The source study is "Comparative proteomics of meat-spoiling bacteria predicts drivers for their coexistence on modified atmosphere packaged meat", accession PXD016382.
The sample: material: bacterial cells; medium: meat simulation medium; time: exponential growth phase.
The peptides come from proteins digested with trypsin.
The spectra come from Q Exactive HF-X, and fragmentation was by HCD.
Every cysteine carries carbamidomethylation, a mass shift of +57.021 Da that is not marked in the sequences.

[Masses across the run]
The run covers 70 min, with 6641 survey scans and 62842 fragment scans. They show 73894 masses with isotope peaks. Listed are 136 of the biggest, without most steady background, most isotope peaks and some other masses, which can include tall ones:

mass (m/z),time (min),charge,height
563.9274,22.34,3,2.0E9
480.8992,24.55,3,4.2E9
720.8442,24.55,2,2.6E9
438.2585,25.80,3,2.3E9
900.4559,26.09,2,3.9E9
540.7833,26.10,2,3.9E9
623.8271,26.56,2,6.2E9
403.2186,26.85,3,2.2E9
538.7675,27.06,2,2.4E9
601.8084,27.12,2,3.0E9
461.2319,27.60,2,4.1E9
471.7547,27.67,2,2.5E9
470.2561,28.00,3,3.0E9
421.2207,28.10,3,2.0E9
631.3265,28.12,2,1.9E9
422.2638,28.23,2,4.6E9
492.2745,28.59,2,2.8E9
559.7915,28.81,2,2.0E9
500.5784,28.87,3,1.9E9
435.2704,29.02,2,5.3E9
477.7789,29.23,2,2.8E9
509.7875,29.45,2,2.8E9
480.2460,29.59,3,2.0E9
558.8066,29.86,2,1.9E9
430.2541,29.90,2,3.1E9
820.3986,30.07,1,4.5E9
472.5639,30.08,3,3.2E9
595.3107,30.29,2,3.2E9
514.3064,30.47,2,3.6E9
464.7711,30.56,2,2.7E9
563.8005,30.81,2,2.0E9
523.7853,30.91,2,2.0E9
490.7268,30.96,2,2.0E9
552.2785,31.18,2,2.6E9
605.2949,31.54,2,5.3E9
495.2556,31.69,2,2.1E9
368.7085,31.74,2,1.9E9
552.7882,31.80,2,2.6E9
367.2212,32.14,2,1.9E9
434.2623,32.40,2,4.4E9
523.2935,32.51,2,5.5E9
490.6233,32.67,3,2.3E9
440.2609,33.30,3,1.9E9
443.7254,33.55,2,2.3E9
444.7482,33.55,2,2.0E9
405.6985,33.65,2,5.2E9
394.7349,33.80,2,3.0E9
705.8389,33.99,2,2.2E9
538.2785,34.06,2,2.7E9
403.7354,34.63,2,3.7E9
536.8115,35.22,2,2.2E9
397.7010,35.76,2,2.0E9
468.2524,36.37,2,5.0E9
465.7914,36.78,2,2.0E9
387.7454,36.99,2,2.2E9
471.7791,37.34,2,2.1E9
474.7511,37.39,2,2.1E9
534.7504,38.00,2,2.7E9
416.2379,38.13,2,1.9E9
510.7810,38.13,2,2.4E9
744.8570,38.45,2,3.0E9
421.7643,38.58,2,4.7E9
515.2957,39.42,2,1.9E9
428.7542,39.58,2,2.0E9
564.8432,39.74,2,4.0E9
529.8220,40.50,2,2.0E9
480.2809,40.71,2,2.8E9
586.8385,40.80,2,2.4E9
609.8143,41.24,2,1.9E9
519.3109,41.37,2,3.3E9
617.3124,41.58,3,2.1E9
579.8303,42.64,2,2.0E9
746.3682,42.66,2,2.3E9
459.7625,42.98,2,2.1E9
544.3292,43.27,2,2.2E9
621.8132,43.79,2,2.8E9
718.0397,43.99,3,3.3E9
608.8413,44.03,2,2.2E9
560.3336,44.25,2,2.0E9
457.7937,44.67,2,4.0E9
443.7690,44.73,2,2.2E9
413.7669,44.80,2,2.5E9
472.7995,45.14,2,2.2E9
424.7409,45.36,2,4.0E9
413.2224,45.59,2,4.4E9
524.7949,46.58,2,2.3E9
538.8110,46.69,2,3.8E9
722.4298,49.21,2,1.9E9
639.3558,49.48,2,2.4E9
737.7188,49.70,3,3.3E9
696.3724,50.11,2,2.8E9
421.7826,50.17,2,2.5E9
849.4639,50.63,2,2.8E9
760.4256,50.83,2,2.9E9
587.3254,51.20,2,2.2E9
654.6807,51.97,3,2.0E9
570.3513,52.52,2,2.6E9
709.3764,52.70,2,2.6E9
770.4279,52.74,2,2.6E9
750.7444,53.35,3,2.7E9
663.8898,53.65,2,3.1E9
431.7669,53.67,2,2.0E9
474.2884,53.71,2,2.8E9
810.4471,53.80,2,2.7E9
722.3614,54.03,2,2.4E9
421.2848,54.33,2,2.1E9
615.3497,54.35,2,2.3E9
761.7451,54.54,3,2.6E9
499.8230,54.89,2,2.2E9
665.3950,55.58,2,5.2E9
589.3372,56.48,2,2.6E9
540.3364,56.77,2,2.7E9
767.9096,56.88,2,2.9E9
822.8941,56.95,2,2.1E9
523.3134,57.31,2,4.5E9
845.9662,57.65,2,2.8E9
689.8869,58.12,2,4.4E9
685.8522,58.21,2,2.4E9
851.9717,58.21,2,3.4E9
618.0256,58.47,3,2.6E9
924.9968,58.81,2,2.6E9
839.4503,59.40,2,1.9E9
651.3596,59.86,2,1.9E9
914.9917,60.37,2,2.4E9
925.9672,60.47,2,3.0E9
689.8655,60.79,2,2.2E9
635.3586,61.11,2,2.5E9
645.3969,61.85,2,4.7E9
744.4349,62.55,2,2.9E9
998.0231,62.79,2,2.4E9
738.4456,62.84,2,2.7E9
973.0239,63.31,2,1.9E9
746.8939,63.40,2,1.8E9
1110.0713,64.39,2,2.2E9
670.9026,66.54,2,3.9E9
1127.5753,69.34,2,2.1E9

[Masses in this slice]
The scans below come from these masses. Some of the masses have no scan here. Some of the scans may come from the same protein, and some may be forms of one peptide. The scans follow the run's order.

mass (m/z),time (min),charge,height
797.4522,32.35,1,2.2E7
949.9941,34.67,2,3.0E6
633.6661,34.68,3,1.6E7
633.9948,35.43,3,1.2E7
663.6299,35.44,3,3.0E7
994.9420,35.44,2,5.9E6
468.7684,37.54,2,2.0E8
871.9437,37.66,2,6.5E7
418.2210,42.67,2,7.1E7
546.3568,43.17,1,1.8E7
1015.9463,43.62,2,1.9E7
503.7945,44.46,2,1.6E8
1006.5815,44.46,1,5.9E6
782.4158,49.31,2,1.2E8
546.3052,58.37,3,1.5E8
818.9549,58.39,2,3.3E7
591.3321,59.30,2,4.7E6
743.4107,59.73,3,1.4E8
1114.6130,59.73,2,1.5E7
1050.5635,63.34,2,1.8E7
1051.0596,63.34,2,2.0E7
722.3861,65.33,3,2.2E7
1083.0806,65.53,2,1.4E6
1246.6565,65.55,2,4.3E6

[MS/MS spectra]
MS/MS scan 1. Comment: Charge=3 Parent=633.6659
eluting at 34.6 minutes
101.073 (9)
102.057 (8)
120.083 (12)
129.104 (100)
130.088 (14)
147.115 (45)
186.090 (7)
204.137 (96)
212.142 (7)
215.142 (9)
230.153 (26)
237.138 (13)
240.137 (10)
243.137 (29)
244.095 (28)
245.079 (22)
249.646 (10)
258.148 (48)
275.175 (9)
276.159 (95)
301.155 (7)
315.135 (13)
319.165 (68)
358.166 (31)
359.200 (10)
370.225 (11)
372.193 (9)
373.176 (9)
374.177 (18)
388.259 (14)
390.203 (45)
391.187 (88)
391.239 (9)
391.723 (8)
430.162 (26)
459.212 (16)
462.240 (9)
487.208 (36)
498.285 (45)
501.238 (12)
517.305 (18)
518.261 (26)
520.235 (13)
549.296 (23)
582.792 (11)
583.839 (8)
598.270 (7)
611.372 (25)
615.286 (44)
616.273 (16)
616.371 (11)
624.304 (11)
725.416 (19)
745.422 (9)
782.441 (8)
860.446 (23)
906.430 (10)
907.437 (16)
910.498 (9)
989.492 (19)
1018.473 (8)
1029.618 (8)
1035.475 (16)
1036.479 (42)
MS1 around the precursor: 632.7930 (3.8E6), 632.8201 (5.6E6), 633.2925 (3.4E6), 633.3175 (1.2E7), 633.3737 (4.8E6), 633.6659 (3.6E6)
Best hit: RVNQLNGQEDEVELQK
Posterior probability: 0.99
Source protein: ATP-dependent Clp protease ATP-binding subunit ClpX (clpX, A0AAW9K002)
Peak identities: imm. Q at 101.073 | imm. E at 102.057 | b2-NH3++ at 120.083 | y1-H2O at 129.104 | y1-NH3 at 130.088 | y1 at 147.115 | b4++ at 249.646 | y2-NH3 at 258.148 | y2 at 275.175 | GQE internal at 315.135 | EVE internal at 358.166 | b3 at 370.225 | y3 at 388.259 | b7++ at 391.723 | GQED internal at 430.162 | b4 at 498.285 | y4 at 517.305 | b5 at 611.372 | y5 at 616.371 | b6 at 725.416 | y6 at 745.422 | b7 at 782.441 | y7 at 860.446 | b8 at 910.498 | y8 at 989.492
Another precursor seems to contribute: TKETDDIWEK (2+), giving b2 at 230.153 | y2 at 276.159 | b3 at 359.200 | y3 at 462.240 | y7 at 906.430 | y8 at 1035.475

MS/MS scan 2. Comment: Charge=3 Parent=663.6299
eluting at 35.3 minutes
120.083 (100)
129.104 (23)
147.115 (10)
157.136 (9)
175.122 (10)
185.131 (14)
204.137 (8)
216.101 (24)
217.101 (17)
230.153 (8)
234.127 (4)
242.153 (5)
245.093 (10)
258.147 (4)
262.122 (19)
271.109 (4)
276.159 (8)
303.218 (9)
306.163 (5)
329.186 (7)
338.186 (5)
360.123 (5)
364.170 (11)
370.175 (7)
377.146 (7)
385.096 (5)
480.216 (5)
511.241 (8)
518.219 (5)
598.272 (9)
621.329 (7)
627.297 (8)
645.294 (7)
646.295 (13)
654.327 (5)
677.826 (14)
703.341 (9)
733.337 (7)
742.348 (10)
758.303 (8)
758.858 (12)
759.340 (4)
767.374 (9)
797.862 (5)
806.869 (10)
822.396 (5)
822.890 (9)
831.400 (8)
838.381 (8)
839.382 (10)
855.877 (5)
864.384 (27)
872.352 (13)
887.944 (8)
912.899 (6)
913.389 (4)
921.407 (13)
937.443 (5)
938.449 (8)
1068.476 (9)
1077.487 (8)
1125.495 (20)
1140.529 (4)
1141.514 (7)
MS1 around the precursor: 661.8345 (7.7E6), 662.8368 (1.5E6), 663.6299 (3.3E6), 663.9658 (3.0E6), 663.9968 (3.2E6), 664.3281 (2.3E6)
Best hit: FNDEETKGPVNCSFCGK
Posterior probability: 0.99
Source protein: ATP-dependent Clp protease ATP-binding subunit ClpX (clpX, A0AAW9K002)
Peak identities: imm. F at 120.083 | y1-H2O at 129.104 | y1 at 147.115 | y2 at 204.137 | TK internal at 230.153 | a2 at 234.127 | b2-NH3 at 245.093 | b2 at 262.122 | b3-NH3 at 360.123 | y3 at 364.170 | b3 at 377.146 | y4 at 511.241 | y5 at 598.272 | y11++ at 627.297 | y12++ at 677.826 | y13-H2O++ at 733.337 | y13++ at 742.348 | y6 at 758.303 | y14-H2O++ at 797.862 | y14++ at 806.869 | y15-NH3++ at 855.877 | b7 at 864.384 | y7 at 872.352 | b8 at 921.407 | y9 at 1068.476 | y10 at 1125.495

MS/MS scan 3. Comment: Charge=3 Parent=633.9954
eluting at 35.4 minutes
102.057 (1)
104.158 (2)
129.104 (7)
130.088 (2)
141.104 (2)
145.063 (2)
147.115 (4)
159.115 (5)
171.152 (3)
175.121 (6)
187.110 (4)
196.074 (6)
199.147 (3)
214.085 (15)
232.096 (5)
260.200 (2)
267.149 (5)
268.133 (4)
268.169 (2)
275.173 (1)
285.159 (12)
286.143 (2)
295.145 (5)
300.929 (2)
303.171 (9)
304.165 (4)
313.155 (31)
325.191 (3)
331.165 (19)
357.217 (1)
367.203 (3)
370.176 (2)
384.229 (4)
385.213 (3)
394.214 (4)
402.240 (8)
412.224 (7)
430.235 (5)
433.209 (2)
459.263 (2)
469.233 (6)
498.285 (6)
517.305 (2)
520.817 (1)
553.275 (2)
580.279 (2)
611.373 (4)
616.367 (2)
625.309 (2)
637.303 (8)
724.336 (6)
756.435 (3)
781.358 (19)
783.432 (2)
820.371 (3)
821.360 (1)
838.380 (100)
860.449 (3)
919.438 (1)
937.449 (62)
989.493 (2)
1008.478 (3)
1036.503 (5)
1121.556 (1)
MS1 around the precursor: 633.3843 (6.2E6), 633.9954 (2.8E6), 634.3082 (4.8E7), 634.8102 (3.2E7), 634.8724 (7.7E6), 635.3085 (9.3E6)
Compared with scan 1, this peptide measures about 0.99 Da heavier. The peaks in common include that scan's b4, b5, y1, y2, y4, y5, y7 and y8. Moved by the same mass: that scan's b7 to 783.432.
Best hit: RVNQLN(deam)GQEDEVELQK
Posterior probability: 0.85
Source protein: ATP-dependent Clp protease ATP-binding subunit ClpX (clpX, A0AAW9K002)
Peak identities: imm. E at 102.057 | y1-H2O at 129.104 | y1-NH3 at 130.088 | y1 at 147.115 | y2 at 275.173 | b4 at 498.285 | y4 at 517.305 | b5 at 611.373 | y5 at 616.367 | b7 at 783.432 | y7 at 860.449 | y8 at 989.493

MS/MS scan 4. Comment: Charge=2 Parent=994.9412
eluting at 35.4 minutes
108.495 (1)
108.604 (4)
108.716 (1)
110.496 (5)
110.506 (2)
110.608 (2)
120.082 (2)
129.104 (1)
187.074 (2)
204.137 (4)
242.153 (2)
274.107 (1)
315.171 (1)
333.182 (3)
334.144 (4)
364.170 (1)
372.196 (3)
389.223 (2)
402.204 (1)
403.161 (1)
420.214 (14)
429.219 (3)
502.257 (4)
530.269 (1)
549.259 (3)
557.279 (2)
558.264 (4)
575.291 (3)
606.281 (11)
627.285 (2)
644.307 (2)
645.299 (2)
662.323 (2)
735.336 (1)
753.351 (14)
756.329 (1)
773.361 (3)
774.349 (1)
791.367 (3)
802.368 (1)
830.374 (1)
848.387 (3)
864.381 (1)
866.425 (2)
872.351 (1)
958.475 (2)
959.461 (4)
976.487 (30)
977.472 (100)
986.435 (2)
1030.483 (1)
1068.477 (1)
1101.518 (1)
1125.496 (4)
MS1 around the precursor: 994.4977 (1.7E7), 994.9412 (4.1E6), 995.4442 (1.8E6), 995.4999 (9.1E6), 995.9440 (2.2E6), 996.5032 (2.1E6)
Same neutral mass as scan 2, at another charge and at about the same time. The peaks in common include that scan's b7, y2, y3, y7, y9 and y10.
Best hit: FNDEETKGPVNCSFCGK
Posterior probability: 0.90
Source protein: ATP-dependent Clp protease ATP-binding subunit ClpX (clpX, A0AAW9K002)
Peak identities: imm. F at 120.082 | y1-H2O at 129.104 | y2 at 204.137 | y3 at 364.170 | b7 at 864.381 | y7 at 872.351 | precursor-NH3++ at 986.435 | y9 at 1068.477 | y10 at 1125.496

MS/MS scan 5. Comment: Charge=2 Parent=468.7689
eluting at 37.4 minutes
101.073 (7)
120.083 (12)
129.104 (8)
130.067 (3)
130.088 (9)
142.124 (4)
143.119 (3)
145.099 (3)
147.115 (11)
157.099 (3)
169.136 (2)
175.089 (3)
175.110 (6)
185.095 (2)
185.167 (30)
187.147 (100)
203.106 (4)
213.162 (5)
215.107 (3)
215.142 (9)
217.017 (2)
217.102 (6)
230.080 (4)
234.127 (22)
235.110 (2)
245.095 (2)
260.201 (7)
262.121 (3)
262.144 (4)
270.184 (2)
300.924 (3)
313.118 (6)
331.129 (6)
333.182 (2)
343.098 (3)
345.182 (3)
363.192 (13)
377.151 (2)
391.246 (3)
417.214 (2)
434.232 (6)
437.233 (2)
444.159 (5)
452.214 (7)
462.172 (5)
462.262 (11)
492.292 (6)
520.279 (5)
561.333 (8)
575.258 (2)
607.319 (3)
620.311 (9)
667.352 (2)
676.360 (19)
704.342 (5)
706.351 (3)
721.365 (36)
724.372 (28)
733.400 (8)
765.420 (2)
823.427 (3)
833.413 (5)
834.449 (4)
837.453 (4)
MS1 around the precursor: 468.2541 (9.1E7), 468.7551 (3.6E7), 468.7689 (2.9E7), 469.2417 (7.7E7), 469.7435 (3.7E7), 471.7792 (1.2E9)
Best hit: VIGFGTNTK
Posterior probability: 0.99
Source protein: ATP-dependent Clp protease ATP-binding subunit ClpX (clpX, A0AAW9K002)
Peak identities: imm. F at 120.083 | y1-H2O at 129.104 | y1-NH3 at 130.088 | y1 at 147.115 | a2 at 185.167 | b2 at 213.162 | GFG internal at 262.121 | b3 at 270.184 | y3-NH3 at 345.182 | y5 at 520.279 | y6 at 667.352 | y7 at 724.372 | y8 at 837.453
Another precursor seems to contribute: TINDTMLK (2+), giving b2 at 215.142 | y2 at 260.201 | y3 at 391.246 | y4 at 492.292 | y5 at 607.319 | y6 at 721.365 | y7 at 834.449

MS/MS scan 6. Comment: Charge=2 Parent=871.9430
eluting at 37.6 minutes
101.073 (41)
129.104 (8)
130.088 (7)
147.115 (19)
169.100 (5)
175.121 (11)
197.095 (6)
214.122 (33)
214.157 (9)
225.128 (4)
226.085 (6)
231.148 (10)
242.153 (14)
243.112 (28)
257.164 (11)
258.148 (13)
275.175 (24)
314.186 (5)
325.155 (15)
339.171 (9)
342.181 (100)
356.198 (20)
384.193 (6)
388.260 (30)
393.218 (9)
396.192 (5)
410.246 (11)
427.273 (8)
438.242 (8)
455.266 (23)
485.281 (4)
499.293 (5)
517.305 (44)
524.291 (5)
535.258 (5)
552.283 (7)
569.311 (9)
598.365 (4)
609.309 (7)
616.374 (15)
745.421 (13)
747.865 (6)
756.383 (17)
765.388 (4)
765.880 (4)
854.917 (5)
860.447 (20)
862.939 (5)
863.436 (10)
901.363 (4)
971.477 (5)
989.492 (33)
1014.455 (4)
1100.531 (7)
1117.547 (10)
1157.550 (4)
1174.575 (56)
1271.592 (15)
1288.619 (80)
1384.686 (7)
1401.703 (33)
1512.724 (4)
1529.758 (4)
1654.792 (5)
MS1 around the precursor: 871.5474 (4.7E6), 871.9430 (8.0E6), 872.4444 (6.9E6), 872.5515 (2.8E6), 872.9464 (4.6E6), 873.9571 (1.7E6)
Against scan 1, the neutral mass is about 156.10 Da lighter. Recurring here: scan 1's y1, y2, y3, y4, y5, y6, y7 and y8. Moved by the same mass: that scan's b3 to 214.122 (b2 here), b4 to 342.181 (b3 here), b5 to 455.266 (b4 here), b6 to 569.311 (b5 here).
Best hit: VNQLNGQEDEVELQK
Posterior probability: 0.99
Source protein: ATP-dependent Clp protease ATP-binding subunit ClpX (clpX, A0AAW9K002)
Peak identities: imm. Q at 101.073 | y1-H2O at 129.104 | y1-NH3 at 130.088 | y1 at 147.115 | b2-NH3 at 197.095 | b2 at 214.122 | QL-CO internal at 214.157 | QL internal at 242.153 | NQ internal at 243.112 | y2-H2O at 257.164 | y2-NH3 at 258.148 | y2 at 275.175 | a3 at 314.186 | b3-NH3 at 325.155 | b3 at 342.181 | NQL internal at 356.198 | y3 at 388.260 | a4 at 427.273 | b4-NH3 at 438.242 | b4 at 455.266 | y4-H2O at 499.293 | y4 at 517.305 | b5-NH3 at 552.283 | b5 at 569.311 | y5-H2O at 598.365 | b6-NH3 at 609.309 | y5 at 616.374 | y6 at 745.421 | y13-H2O++ at 756.383 | y13++ at 765.388 | y7 at 860.447 | precursor-H2O++ at 862.939 | precursor-NH3++ at 863.436 | y8-H2O at 971.477 | y8 at 989.492 | y9-NH3 at 1100.531 | y9 at 1117.547 | y10-NH3 at 1157.550 | y10 at 1174.575 | y11-NH3 at 1271.592 | y11 at 1288.619 | y12-NH3 at 1384.686 | y12 at 1401.703 | y13 at 1529.758

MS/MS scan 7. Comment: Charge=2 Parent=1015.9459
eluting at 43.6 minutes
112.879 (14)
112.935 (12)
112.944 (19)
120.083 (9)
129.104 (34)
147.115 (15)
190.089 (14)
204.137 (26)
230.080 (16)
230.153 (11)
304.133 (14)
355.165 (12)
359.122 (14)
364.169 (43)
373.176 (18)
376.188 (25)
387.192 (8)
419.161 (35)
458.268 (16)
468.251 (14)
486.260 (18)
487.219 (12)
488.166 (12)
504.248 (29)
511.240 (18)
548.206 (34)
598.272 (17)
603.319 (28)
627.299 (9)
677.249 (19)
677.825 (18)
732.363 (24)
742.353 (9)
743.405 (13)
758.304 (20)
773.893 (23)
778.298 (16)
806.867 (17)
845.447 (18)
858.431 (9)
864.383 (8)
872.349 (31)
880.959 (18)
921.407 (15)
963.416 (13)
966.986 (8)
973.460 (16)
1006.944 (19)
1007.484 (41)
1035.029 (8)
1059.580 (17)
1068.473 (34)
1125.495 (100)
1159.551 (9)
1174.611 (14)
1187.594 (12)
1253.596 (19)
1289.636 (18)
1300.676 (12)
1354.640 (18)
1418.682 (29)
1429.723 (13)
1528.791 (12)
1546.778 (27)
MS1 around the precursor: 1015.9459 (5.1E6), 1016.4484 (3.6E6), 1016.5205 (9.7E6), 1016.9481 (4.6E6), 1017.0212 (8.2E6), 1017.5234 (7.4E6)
Compared with scan 2, this peptide measures about 42.01 Da heavier. The peaks in common include scan 2's y6, y7, y9, y10, y11++, y12++, y13++ and y14++. Moved by the same mass: that scan's b2 to 304.133, b3 to 419.161, b8 to 963.416.
Best hit: (ac)-FNDEETKGPVNCSFCGK
Posterior probability: 0.99
Source protein: ATP-dependent Clp protease ATP-binding subunit ClpX (clpX, A0AAW9K002)
Peak identities: imm. F at 120.083 | y1-H2O at 129.104 | y1 at 147.115 | b1 at 190.089 | y2 at 204.137 | ND internal at 230.080 | TK internal at 230.153 | b2 at 304.133 | NDE internal at 359.122 | y3 at 364.169 | b3 at 419.161 | NDEE internal at 488.166 | y4 at 511.240 | b4 at 548.206 | y5 at 598.272 | y11++ at 627.299 | b5 at 677.249 | y12++ at 677.825 | y13++ at 742.353 | y6 at 758.304 | b6 at 778.298 | y14++ at 806.867 | y15++ at 864.383 | y7 at 872.349 | y16++ at 921.407 | b8 at 963.416 | precursor-H2O++ at 1006.944 | y9 at 1068.473 | y10 at 1125.495 | b10 at 1159.551 | y11 at 1253.596 | y12 at 1354.640
Another precursor seems to contribute: VGDTIKEDDTLLEVQNDK (2+), giving b4 at 373.176 | y3 at 376.188 | b5 at 486.260 | y4 at 504.248 | y5 at 603.319 | y6 at 732.363 | b7 at 743.405 | y7 at 845.447 | b8 at 858.431 | b9 at 973.460 | y9 at 1059.580 | y10 at 1174.611 | b11 at 1187.594 | y11 at 1289.636 | b12 at 1300.676 | y12 at 1418.682 | b13 at 1429.723 | b14 at 1528.791 | y13 at 1546.778

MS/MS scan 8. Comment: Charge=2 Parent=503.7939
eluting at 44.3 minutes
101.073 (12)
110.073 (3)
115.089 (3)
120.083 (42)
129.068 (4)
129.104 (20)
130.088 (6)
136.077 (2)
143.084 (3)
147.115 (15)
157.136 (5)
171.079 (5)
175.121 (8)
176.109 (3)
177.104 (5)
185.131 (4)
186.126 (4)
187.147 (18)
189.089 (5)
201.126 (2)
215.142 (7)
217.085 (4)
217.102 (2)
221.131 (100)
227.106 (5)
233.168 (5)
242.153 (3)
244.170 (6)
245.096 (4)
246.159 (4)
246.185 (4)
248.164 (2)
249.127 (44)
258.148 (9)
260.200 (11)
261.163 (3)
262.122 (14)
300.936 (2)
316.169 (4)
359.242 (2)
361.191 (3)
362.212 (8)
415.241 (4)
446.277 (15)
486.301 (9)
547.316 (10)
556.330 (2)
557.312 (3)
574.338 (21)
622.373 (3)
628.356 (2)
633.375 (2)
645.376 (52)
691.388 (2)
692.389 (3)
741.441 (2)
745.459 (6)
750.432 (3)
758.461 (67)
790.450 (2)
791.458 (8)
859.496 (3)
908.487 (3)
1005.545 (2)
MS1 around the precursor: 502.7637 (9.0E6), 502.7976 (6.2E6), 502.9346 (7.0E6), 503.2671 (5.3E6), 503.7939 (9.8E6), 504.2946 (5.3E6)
Best hit: TFLAQSLAR
Posterior probability: 0.99
Source protein: ATP-dependent Clp protease ATP-binding subunit ClpX (clpX, A0AAW9K002)
Peak identities: imm. Q at 101.073 | imm. F at 120.083 | LA-CO internal at 157.136 | y1 at 175.121 | LA internal at 185.131 | SL internal at 201.126 | a2 at 221.131 | FL-CO internal at 233.168 | y2 at 246.159 | b2 at 249.127 | FL internal at 261.163 | y3 at 359.242 | b3 at 362.212 | b4-H2O at 415.241 | y4 at 446.277 | y5-H2O at 556.330 | y5-NH3 at 557.312 | y5 at 574.338 | y6 at 645.376 | y7-NH3 at 741.441 | y7 at 758.461

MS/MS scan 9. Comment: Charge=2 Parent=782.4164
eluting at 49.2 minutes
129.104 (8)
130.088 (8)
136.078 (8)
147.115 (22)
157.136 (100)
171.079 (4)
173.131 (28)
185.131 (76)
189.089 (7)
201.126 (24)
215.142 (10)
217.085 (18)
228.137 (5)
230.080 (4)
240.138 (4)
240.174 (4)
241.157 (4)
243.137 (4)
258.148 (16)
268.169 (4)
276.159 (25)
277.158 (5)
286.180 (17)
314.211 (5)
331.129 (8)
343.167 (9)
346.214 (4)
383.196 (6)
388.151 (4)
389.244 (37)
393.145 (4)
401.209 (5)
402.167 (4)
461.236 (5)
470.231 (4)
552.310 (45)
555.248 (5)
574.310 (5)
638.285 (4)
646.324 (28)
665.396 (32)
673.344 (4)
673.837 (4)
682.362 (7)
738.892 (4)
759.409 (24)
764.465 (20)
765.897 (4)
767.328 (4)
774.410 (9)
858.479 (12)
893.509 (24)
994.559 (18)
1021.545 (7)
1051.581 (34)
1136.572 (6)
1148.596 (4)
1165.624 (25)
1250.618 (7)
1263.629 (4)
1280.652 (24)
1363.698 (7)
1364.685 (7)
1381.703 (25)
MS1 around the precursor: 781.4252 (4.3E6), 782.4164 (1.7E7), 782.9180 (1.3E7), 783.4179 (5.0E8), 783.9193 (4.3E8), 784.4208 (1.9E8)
Best hit: SILNDYVIGQDQAK
Posterior probability: 0.99
Source protein: ATP-dependent Clp protease ATP-binding subunit ClpX (clpX, A0AAW9K002)
Peak identities: y1-H2O at 129.104 | y1-NH3 at 130.088 | imm. Y at 136.078 | y1 at 147.115 | a2 at 173.131 | b2 at 201.126 | b3 at 314.211 | LND internal at 343.167 | y3 at 346.214 | NDY internal at 393.145 | y4 at 461.236 | y6 at 646.324 | y12-H2O++ at 673.344 | y12-NH3++ at 673.837 | y12++ at 682.362 | y13++ at 738.892 | y7 at 759.409 | y8 at 858.479 | y9 at 1021.545 | y10 at 1136.572 | y11 at 1250.618 | y12 at 1363.698
Another precursor seems to contribute: ALTDNGTEVLYLEK (2+), giving b2 at 185.131 | y2 at 276.159 | b3 at 286.180 | y3 at 389.244 | b4 at 401.209 | y4 at 552.310 | y5 at 665.396 | y6 at 764.465 | y7 at 893.509 | y8 at 994.559 | y9 at 1051.581 | y10 at 1165.624 | y11 at 1280.652 | y12 at 1381.703

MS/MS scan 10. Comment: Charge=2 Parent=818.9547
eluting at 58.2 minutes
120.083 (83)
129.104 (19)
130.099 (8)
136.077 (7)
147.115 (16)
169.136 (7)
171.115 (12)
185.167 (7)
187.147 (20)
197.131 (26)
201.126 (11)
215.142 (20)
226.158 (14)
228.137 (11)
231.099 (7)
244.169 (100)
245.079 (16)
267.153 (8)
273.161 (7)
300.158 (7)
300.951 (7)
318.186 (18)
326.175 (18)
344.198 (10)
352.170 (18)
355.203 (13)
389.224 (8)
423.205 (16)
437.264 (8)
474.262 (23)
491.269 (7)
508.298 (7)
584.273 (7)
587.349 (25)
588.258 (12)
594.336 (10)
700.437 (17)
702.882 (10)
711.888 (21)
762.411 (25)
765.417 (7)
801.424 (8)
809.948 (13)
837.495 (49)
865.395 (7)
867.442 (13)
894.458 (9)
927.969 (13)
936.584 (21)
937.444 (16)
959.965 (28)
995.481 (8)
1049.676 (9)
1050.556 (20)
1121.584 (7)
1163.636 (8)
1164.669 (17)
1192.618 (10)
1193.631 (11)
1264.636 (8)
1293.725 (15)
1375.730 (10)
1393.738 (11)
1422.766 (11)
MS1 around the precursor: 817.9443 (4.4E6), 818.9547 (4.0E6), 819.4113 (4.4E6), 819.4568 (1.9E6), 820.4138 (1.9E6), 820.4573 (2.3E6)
Best hit: LTEEDLVHILTEPK
Posterior probability: 0.99
Source protein: ATP-dependent Clp protease ATP-binding subunit ClpX (clpX, A0AAW9K002)
Peak identities: y1-H2O at 129.104 | y1 at 147.115 | a2 at 187.147 | b2-H2O at 197.131 | b2 at 215.142 | y2-H2O at 226.158 | TE internal at 231.099 | y2 at 244.169 | ED internal at 245.079 | b3-H2O at 326.175 | y3-H2O at 355.203 | y4 at 474.262 | y5 at 587.349 | b5 at 588.258 | y6 at 700.437 | y12-H2O++ at 702.882 | y12++ at 711.888 | y13++ at 762.411 | precursor-H2O++ at 809.948 | y7 at 837.495 | b9 at 1050.556 | b10 at 1163.636 | y10 at 1164.669 | y11 at 1293.725 | b12-H2O at 1375.730 | b12 at 1393.738 | y12 at 1422.766

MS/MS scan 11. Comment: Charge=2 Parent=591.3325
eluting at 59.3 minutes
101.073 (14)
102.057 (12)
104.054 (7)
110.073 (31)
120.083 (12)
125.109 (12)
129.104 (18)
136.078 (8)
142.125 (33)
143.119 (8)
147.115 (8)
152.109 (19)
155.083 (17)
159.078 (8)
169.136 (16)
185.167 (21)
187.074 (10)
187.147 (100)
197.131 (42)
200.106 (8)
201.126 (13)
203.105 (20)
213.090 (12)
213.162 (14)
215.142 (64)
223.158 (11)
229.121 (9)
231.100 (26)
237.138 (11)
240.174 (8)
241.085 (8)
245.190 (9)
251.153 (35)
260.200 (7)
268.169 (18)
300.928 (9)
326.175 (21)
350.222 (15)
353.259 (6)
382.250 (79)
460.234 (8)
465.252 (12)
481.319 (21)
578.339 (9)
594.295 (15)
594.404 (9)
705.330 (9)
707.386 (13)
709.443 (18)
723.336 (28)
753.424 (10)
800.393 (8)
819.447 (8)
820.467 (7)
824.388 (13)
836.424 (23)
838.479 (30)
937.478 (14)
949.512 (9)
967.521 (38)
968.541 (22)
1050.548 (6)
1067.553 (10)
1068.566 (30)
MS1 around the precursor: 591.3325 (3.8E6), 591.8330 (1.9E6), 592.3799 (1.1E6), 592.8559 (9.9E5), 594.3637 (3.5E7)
Relative to scan 10, this peptide measures about 455.24 Da lighter. Recurring here: that scan's b2 and b9. Shifted by that mass: that scan's y6 to 245.190 (y2 here), y7 to 382.250 (y3 here), y11 to 838.479 (y7 here), y12 to 967.521 (y8 here).
Best hit: LTEEDLVHIL
Posterior probability: 0.99
Source protein: ATP-dependent Clp protease ATP-binding subunit ClpX (clpX, A0AAW9K002)
Peak identities: imm. E at 102.057 | imm. H at 110.073 | LV-CO internal at 185.167 | a2 at 187.147 | b2-H2O at 197.131 | DL-CO internal at 201.126 | TE-CO internal at 203.105 | TE-H2O internal at 213.090 | LV internal at 213.162 | b2 at 215.142 | HI-CO internal at 223.158 | DL internal at 229.121 | TE internal at 231.100 | VH internal at 237.138 | y2 at 245.190 | HI internal at 251.153 | b3-H2O at 326.175 | LVH internal at 350.222 | y3 at 382.250 | b8-H2O++ at 460.234 | DLVH internal at 465.252 | y4 at 481.319 | y5 at 594.404 | y6 at 709.443 | y7-H2O at 820.467 | y7 at 838.479 | b8 at 937.478 | y8-H2O at 949.512 | y8 at 967.521 | b9 at 1050.548 | y9 at 1068.566

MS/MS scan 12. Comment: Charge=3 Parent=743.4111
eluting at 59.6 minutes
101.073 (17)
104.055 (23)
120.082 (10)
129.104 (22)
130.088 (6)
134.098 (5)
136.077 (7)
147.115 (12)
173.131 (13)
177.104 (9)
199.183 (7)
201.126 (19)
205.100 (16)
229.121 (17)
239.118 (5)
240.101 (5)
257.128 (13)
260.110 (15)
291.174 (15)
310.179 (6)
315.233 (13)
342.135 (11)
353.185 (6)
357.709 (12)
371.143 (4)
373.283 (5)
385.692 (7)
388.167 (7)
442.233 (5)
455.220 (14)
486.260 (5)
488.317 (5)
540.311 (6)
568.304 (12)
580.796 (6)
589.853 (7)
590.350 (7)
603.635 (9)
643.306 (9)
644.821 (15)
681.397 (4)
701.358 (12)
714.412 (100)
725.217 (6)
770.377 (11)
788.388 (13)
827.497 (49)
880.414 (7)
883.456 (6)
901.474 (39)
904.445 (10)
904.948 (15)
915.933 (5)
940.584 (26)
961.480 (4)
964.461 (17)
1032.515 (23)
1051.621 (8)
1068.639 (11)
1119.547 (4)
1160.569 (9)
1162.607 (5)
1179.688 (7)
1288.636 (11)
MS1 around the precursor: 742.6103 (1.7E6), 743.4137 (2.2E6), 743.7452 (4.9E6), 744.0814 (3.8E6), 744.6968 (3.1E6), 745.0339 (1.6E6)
Best hit: KIDESQSLMQQIIPEDLLK
Posterior probability: 0.99
Source protein: ATP-dependent Clp protease ATP-binding subunit ClpX (clpX, A0AAW9K002)
Peak identities: imm. Q at 101.073 | imm. M at 104.055 | y1-H2O at 129.104 | y1-NH3 at 130.088 | y1 at 147.115 | SL-CO internal at 173.131 | SL internal at 201.126 | ID internal at 229.121 | QQ internal at 257.128 | MQ internal at 260.110 | PED internal at 342.135 | y6++ at 357.709 | y3 at 373.283 | b7-H2O++ at 385.692 | MQQ internal at 388.167 | b8-H2O++ at 442.233 | IPED internal at 455.220 | b4 at 486.260 | y4 at 488.317 | PEDLL internal at 568.304 | b10++ at 580.796 | y10-H2O++ at 589.853 | y10-H2O++ 13C at 590.350 | b11++ at 644.821 | b6 at 701.358 | y6 at 714.412 | b7-H2O at 770.377 | b7 at 788.388 | y7 at 827.497 | b8-H2O at 883.456 | b8 at 901.474 | y8 at 940.584 | b9 at 1032.515 | y9-NH3 at 1051.621 | y9 at 1068.639 | b10 at 1160.569 | b11 at 1288.636

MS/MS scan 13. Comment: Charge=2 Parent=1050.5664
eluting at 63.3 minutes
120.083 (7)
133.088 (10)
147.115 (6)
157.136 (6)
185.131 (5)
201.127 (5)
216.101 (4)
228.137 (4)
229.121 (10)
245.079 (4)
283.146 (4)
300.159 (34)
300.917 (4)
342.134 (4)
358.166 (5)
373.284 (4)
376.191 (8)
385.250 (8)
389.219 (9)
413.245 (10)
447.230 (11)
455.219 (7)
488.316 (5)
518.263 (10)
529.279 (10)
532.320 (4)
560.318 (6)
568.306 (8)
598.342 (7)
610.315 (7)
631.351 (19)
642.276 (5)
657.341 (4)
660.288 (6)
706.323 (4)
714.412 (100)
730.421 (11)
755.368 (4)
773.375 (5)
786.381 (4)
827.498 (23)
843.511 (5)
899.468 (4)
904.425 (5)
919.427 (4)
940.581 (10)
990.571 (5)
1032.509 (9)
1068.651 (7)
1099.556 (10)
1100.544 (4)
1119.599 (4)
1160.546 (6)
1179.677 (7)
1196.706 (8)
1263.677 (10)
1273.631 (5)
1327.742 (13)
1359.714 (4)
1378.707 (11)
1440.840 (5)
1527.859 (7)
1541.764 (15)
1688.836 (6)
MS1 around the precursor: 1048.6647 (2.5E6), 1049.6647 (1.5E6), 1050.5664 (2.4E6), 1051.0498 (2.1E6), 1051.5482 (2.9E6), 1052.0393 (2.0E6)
Relative to scan 12, the neutral mass is about 128.09 Da lighter. Recurring here: scan 12's y1, y3, y4, y6, y7, y8 and y9. Moved by the same mass: scan 12's b4 to 358.166 (b3 here), b7 to 660.288 (b6 here), b8 to 773.375 (b7 here), b9 to 904.425 (b8 here), b11 to 1160.546 (b10 here).
Best hit: IDESQSLMQQIIPEDLLK
Posterior probability: 0.99
Source protein: ATP-dependent Clp protease ATP-binding subunit ClpX (clpX, A0AAW9K002)
Peak identities: y1 at 147.115 | a2 at 201.127 | SQ internal at 216.101 | b2 at 229.121 | DE internal at 245.079 | PED internal at 342.134 | b3 at 358.166 | y3 at 373.284 | IPED internal at 455.219 | y4 at 488.316 | PEDLL internal at 568.306 | b6-H2O at 642.276 | b6 at 660.288 | y6 at 714.412 | b7-H2O at 755.368 | b7 at 773.375 | y7 at 827.498 | b8 at 904.425 | y8 at 940.581 | y9 at 1068.651 | b10 at 1160.546 | y10-NH3 at 1179.677 | y10 at 1196.706 | b11 at 1273.631 | y11 at 1327.742 | y12 at 1440.840 | y13 at 1527.859
Another precursor seems to contribute: AIDLFYDGSEFLVLENQK (2+), giving b2 at 185.131 | b3 at 300.159 | y3 at 389.219 | b4 at 413.245 | y4 at 518.263 | b5 at 560.318 | y5 at 631.351 | y6 at 730.421 | y8 at 990.571 | y11 at 1263.677 | y12 at 1378.707 | y13 at 1541.764 | y14 at 1688.836

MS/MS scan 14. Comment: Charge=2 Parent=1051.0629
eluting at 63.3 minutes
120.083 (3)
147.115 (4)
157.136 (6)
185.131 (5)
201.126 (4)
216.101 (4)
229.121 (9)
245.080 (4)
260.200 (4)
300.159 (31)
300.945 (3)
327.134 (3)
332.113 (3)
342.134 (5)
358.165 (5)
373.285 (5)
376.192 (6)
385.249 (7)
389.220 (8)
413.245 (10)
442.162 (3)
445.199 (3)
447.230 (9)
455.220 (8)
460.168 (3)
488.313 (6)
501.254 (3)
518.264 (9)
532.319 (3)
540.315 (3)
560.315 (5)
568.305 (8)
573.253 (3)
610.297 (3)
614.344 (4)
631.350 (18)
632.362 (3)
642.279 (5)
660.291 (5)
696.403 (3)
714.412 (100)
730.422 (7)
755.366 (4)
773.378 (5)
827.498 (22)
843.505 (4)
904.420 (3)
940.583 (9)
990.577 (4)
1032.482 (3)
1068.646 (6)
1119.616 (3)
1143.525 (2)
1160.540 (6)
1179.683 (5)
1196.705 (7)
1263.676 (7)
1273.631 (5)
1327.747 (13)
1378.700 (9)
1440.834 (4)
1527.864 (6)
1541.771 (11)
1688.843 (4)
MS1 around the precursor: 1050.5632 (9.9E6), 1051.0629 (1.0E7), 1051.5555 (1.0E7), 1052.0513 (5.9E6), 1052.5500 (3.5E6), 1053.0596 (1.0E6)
Best hit: IDESQSLMQQIIPEDLLK isolated at M+1
Posterior probability: 0.99
Source protein: ATP-dependent Clp protease ATP-binding subunit ClpX (clpX, A0AAW9K002)
Peak identities: y1 at 147.115 | a2 at 201.126 | SQ internal at 216.101 | b2 at 229.121 | DE internal at 245.080 | y2 at 260.200 | DES internal at 332.113 | PED internal at 342.134 | b3 at 358.165 | y3 at 373.285 | b4 at 445.199 | IPED internal at 455.220 | y4 at 488.313 | LMQQ internal at 501.254 | PEDLL internal at 568.305 | b5 at 573.253 | b6-H2O at 642.279 | b6 at 660.291 | y6-H2O at 696.403 | y6 at 714.412 | b7-H2O at 755.366 | b7 at 773.378 | y7 at 827.498 | b8 at 904.420 | y8 at 940.583 | b9 at 1032.482 | y9 at 1068.646 | b10 at 1160.540 | y10-NH3 at 1179.683 | y10 at 1196.705 | b11 at 1273.631 | y11 at 1327.747 | y12 at 1440.834 | y13 at 1527.864

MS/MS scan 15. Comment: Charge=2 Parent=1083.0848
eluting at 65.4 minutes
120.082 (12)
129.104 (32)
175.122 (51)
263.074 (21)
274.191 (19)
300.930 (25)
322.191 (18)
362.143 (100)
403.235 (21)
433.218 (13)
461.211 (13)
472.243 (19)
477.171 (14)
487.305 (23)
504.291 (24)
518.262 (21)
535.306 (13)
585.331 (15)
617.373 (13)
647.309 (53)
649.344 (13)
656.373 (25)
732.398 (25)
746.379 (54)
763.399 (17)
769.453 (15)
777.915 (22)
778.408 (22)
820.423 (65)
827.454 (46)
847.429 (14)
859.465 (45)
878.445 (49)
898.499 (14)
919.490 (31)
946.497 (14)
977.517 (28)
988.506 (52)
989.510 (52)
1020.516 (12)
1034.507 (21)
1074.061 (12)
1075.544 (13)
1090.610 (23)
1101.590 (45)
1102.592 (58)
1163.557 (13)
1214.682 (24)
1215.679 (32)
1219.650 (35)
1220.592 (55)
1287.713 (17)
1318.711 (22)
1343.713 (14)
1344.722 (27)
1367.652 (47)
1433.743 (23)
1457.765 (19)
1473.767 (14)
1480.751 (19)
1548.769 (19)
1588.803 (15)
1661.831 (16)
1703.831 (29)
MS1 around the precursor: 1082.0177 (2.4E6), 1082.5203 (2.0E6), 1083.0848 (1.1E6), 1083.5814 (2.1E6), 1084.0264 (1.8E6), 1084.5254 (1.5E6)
Best hit: KLFDLDDVELVFEDQALR
Posterior probability: 0.90
Source protein: ATP-dependent Clp protease ATP-binding subunit ClpX (clpX, A0AAW9K002)
Peak identities: imm. F at 120.082 | y1 at 175.122 | y4 at 487.305 | b4 at 504.291 | b5 at 617.373 | b6 at 732.398 | b7 at 847.429 | y7 at 878.445 | b8 at 946.497 | y8 at 977.517 | precursor-H2O++ at 1074.061 | b9 at 1075.544 | y9 at 1090.610 | y10 at 1219.650 | b11 at 1287.713 | y11 at 1318.711 | y12 at 1433.743 | y13 at 1548.769

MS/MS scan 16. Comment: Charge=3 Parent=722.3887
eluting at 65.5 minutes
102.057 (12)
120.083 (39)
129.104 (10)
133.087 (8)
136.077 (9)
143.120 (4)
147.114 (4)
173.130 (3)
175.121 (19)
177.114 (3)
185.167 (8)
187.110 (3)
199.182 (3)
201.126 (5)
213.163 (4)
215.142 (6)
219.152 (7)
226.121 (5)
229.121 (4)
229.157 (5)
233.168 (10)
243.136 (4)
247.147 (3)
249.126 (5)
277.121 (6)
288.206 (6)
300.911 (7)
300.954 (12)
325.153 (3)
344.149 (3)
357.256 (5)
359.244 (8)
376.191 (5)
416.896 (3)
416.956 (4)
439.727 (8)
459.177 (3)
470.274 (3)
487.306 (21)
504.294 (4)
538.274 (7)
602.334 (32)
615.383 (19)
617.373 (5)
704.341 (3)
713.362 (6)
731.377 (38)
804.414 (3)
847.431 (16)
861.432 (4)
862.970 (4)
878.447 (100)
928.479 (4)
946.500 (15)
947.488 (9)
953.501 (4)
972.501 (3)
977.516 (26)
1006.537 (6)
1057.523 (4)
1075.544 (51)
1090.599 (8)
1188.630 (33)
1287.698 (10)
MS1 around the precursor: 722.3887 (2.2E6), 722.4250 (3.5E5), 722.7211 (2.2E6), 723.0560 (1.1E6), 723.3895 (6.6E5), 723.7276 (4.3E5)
The same neutral mass as scan 15, in a different charge state and at about the same time. Shared peaks include that scan's b8, b9, b11, y1, y4, y7, y8 and y9.
Best hit: KLFDLDDVELVFEDQALR
Posterior probability: 0.99
Source protein: ATP-dependent Clp protease ATP-binding subunit ClpX (clpX, A0AAW9K002)
Peak identities: imm. E at 102.057 | imm. F at 120.083 | y1 at 175.121 | LV-CO internal at 185.167 | DL-CO internal at 201.126 | LV internal at 213.163 | EL-CO internal at 215.142 | VF-CO internal at 219.152 | DL internal at 229.121 | EL internal at 243.136 | VF internal at 247.147 | FE-CO internal at 249.126 | FE internal at 277.121 | y2 at 288.206 | DLD internal at 344.149 | y3 at 359.244 | LFD internal at 376.191 | y7++ at 439.727 | DLDD internal at 459.177 | y4-NH3 at 470.274 | y4 at 487.306 | b9++ at 538.274 | y5 at 602.334 | b5 at 617.373 | y6-H2O at 713.362 | y6 at 731.377 | b7 at 847.431 | y7 at 878.447 | b8 at 946.500 | y8 at 977.516 | b9-H2O at 1057.523 | b9 at 1075.544 | y9 at 1090.599 | b10 at 1188.630 | b11 at 1287.698

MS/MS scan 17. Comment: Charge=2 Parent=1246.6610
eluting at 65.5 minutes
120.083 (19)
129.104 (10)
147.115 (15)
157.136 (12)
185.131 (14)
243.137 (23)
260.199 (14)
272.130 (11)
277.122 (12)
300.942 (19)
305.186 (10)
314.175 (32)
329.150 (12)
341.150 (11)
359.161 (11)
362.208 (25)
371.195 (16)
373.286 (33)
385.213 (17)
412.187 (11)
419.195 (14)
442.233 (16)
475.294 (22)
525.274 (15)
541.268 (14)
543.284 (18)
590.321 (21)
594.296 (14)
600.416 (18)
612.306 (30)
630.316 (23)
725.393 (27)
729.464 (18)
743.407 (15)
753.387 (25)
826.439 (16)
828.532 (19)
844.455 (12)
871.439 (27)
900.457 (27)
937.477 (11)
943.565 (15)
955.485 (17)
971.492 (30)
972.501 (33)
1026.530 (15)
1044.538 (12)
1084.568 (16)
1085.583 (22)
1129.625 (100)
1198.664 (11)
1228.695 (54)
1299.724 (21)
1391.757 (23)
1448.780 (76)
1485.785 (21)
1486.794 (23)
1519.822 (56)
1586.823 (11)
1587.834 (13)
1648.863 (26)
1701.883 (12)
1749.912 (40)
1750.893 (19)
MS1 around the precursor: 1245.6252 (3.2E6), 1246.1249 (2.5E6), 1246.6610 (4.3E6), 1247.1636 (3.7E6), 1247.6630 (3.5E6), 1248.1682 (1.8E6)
Best hit: AIADATSLTEAGYVGEDVENILLK
Posterior probability: 0.99
Source protein: ATP-dependent Clp protease ATP-binding subunit ClpX (clpX, A0AAW9K002)
Peak identities: y1-H2O at 129.104 | y1 at 147.115 | a2 at 157.136 | b2 at 185.131 | y2 at 260.199 | ADAT internal at 359.161 | b4 at 371.195 | y3 at 373.286 | b5 at 442.233 | b6-H2O at 525.274 | b6 at 543.284 | y5 at 600.416 | b7-H2O at 612.306 | b7 at 630.316 | b8-H2O at 725.393 | y6 at 729.464 | b8 at 743.407 | b9-H2O at 826.439 | y7 at 828.532 | b9 at 844.455 | y8 at 943.565 | b10-H2O at 955.485 | b11-H2O at 1026.530 | b11 at 1044.538 | y10 at 1129.625 | y11 at 1228.695 | y12 at 1391.757 | y13 at 1448.780 | y14 at 1519.822 | y15 at 1648.863 | y16 at 1749.912

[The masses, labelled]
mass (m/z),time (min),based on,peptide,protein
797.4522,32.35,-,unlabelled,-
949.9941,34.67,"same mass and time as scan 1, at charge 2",RVNQLNGQEDEVELQK,clpX
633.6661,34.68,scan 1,RVNQLNGQEDEVELQK,clpX
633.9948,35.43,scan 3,RVNQLN(deam)GQEDEVELQK,clpX
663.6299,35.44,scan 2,FNDEETKGPVNCSFCGK,clpX
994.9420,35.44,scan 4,FNDEETKGPVNCSFCGK,clpX
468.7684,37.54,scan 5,VIGFGTNTK,clpX
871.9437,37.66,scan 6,VNQLNGQEDEVELQK,clpX
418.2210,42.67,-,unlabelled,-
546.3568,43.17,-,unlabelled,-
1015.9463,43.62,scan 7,(ac)-FNDEETKGPVNCSFCGK,clpX
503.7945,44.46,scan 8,TFLAQSLAR,clpX
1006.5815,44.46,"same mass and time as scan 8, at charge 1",TFLAQSLAR,clpX
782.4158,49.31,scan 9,SILNDYVIGQDQAK,clpX
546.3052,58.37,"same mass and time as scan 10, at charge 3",LTEEDLVHILTEPK,clpX
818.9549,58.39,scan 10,LTEEDLVHILTEPK,clpX
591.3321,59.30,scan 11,LTEEDLVHIL,clpX
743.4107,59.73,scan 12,KIDESQSLMQQIIPEDLLK,clpX
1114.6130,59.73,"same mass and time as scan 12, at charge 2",KIDESQSLMQQIIPEDLLK,clpX
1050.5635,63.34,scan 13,IDESQSLMQQIIPEDLLK,clpX
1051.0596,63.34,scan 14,IDESQSLMQQIIPEDLLK isolated at M+1,clpX
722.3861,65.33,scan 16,KLFDLDDVELVFEDQALR,clpX
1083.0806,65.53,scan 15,KLFDLDDVELVFEDQALR,clpX
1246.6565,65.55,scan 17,AIADATSLTEAGYVGEDVENILLK,clpX

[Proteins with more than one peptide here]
- Scans 1, 2, 3, 4, 5, 6, 7, 8, 9, 10, 11, 12, 13, 14, 15, 16 and 17: 12 peptides of ATP-dependent Clp protease ATP-binding subunit ClpX (clpX, A0AAW9K002). These scans cover residues 2-18, 69-82, 95-110, 124-132, 139-162, 264-291, 311-324 and 333-350 of its 414 residues.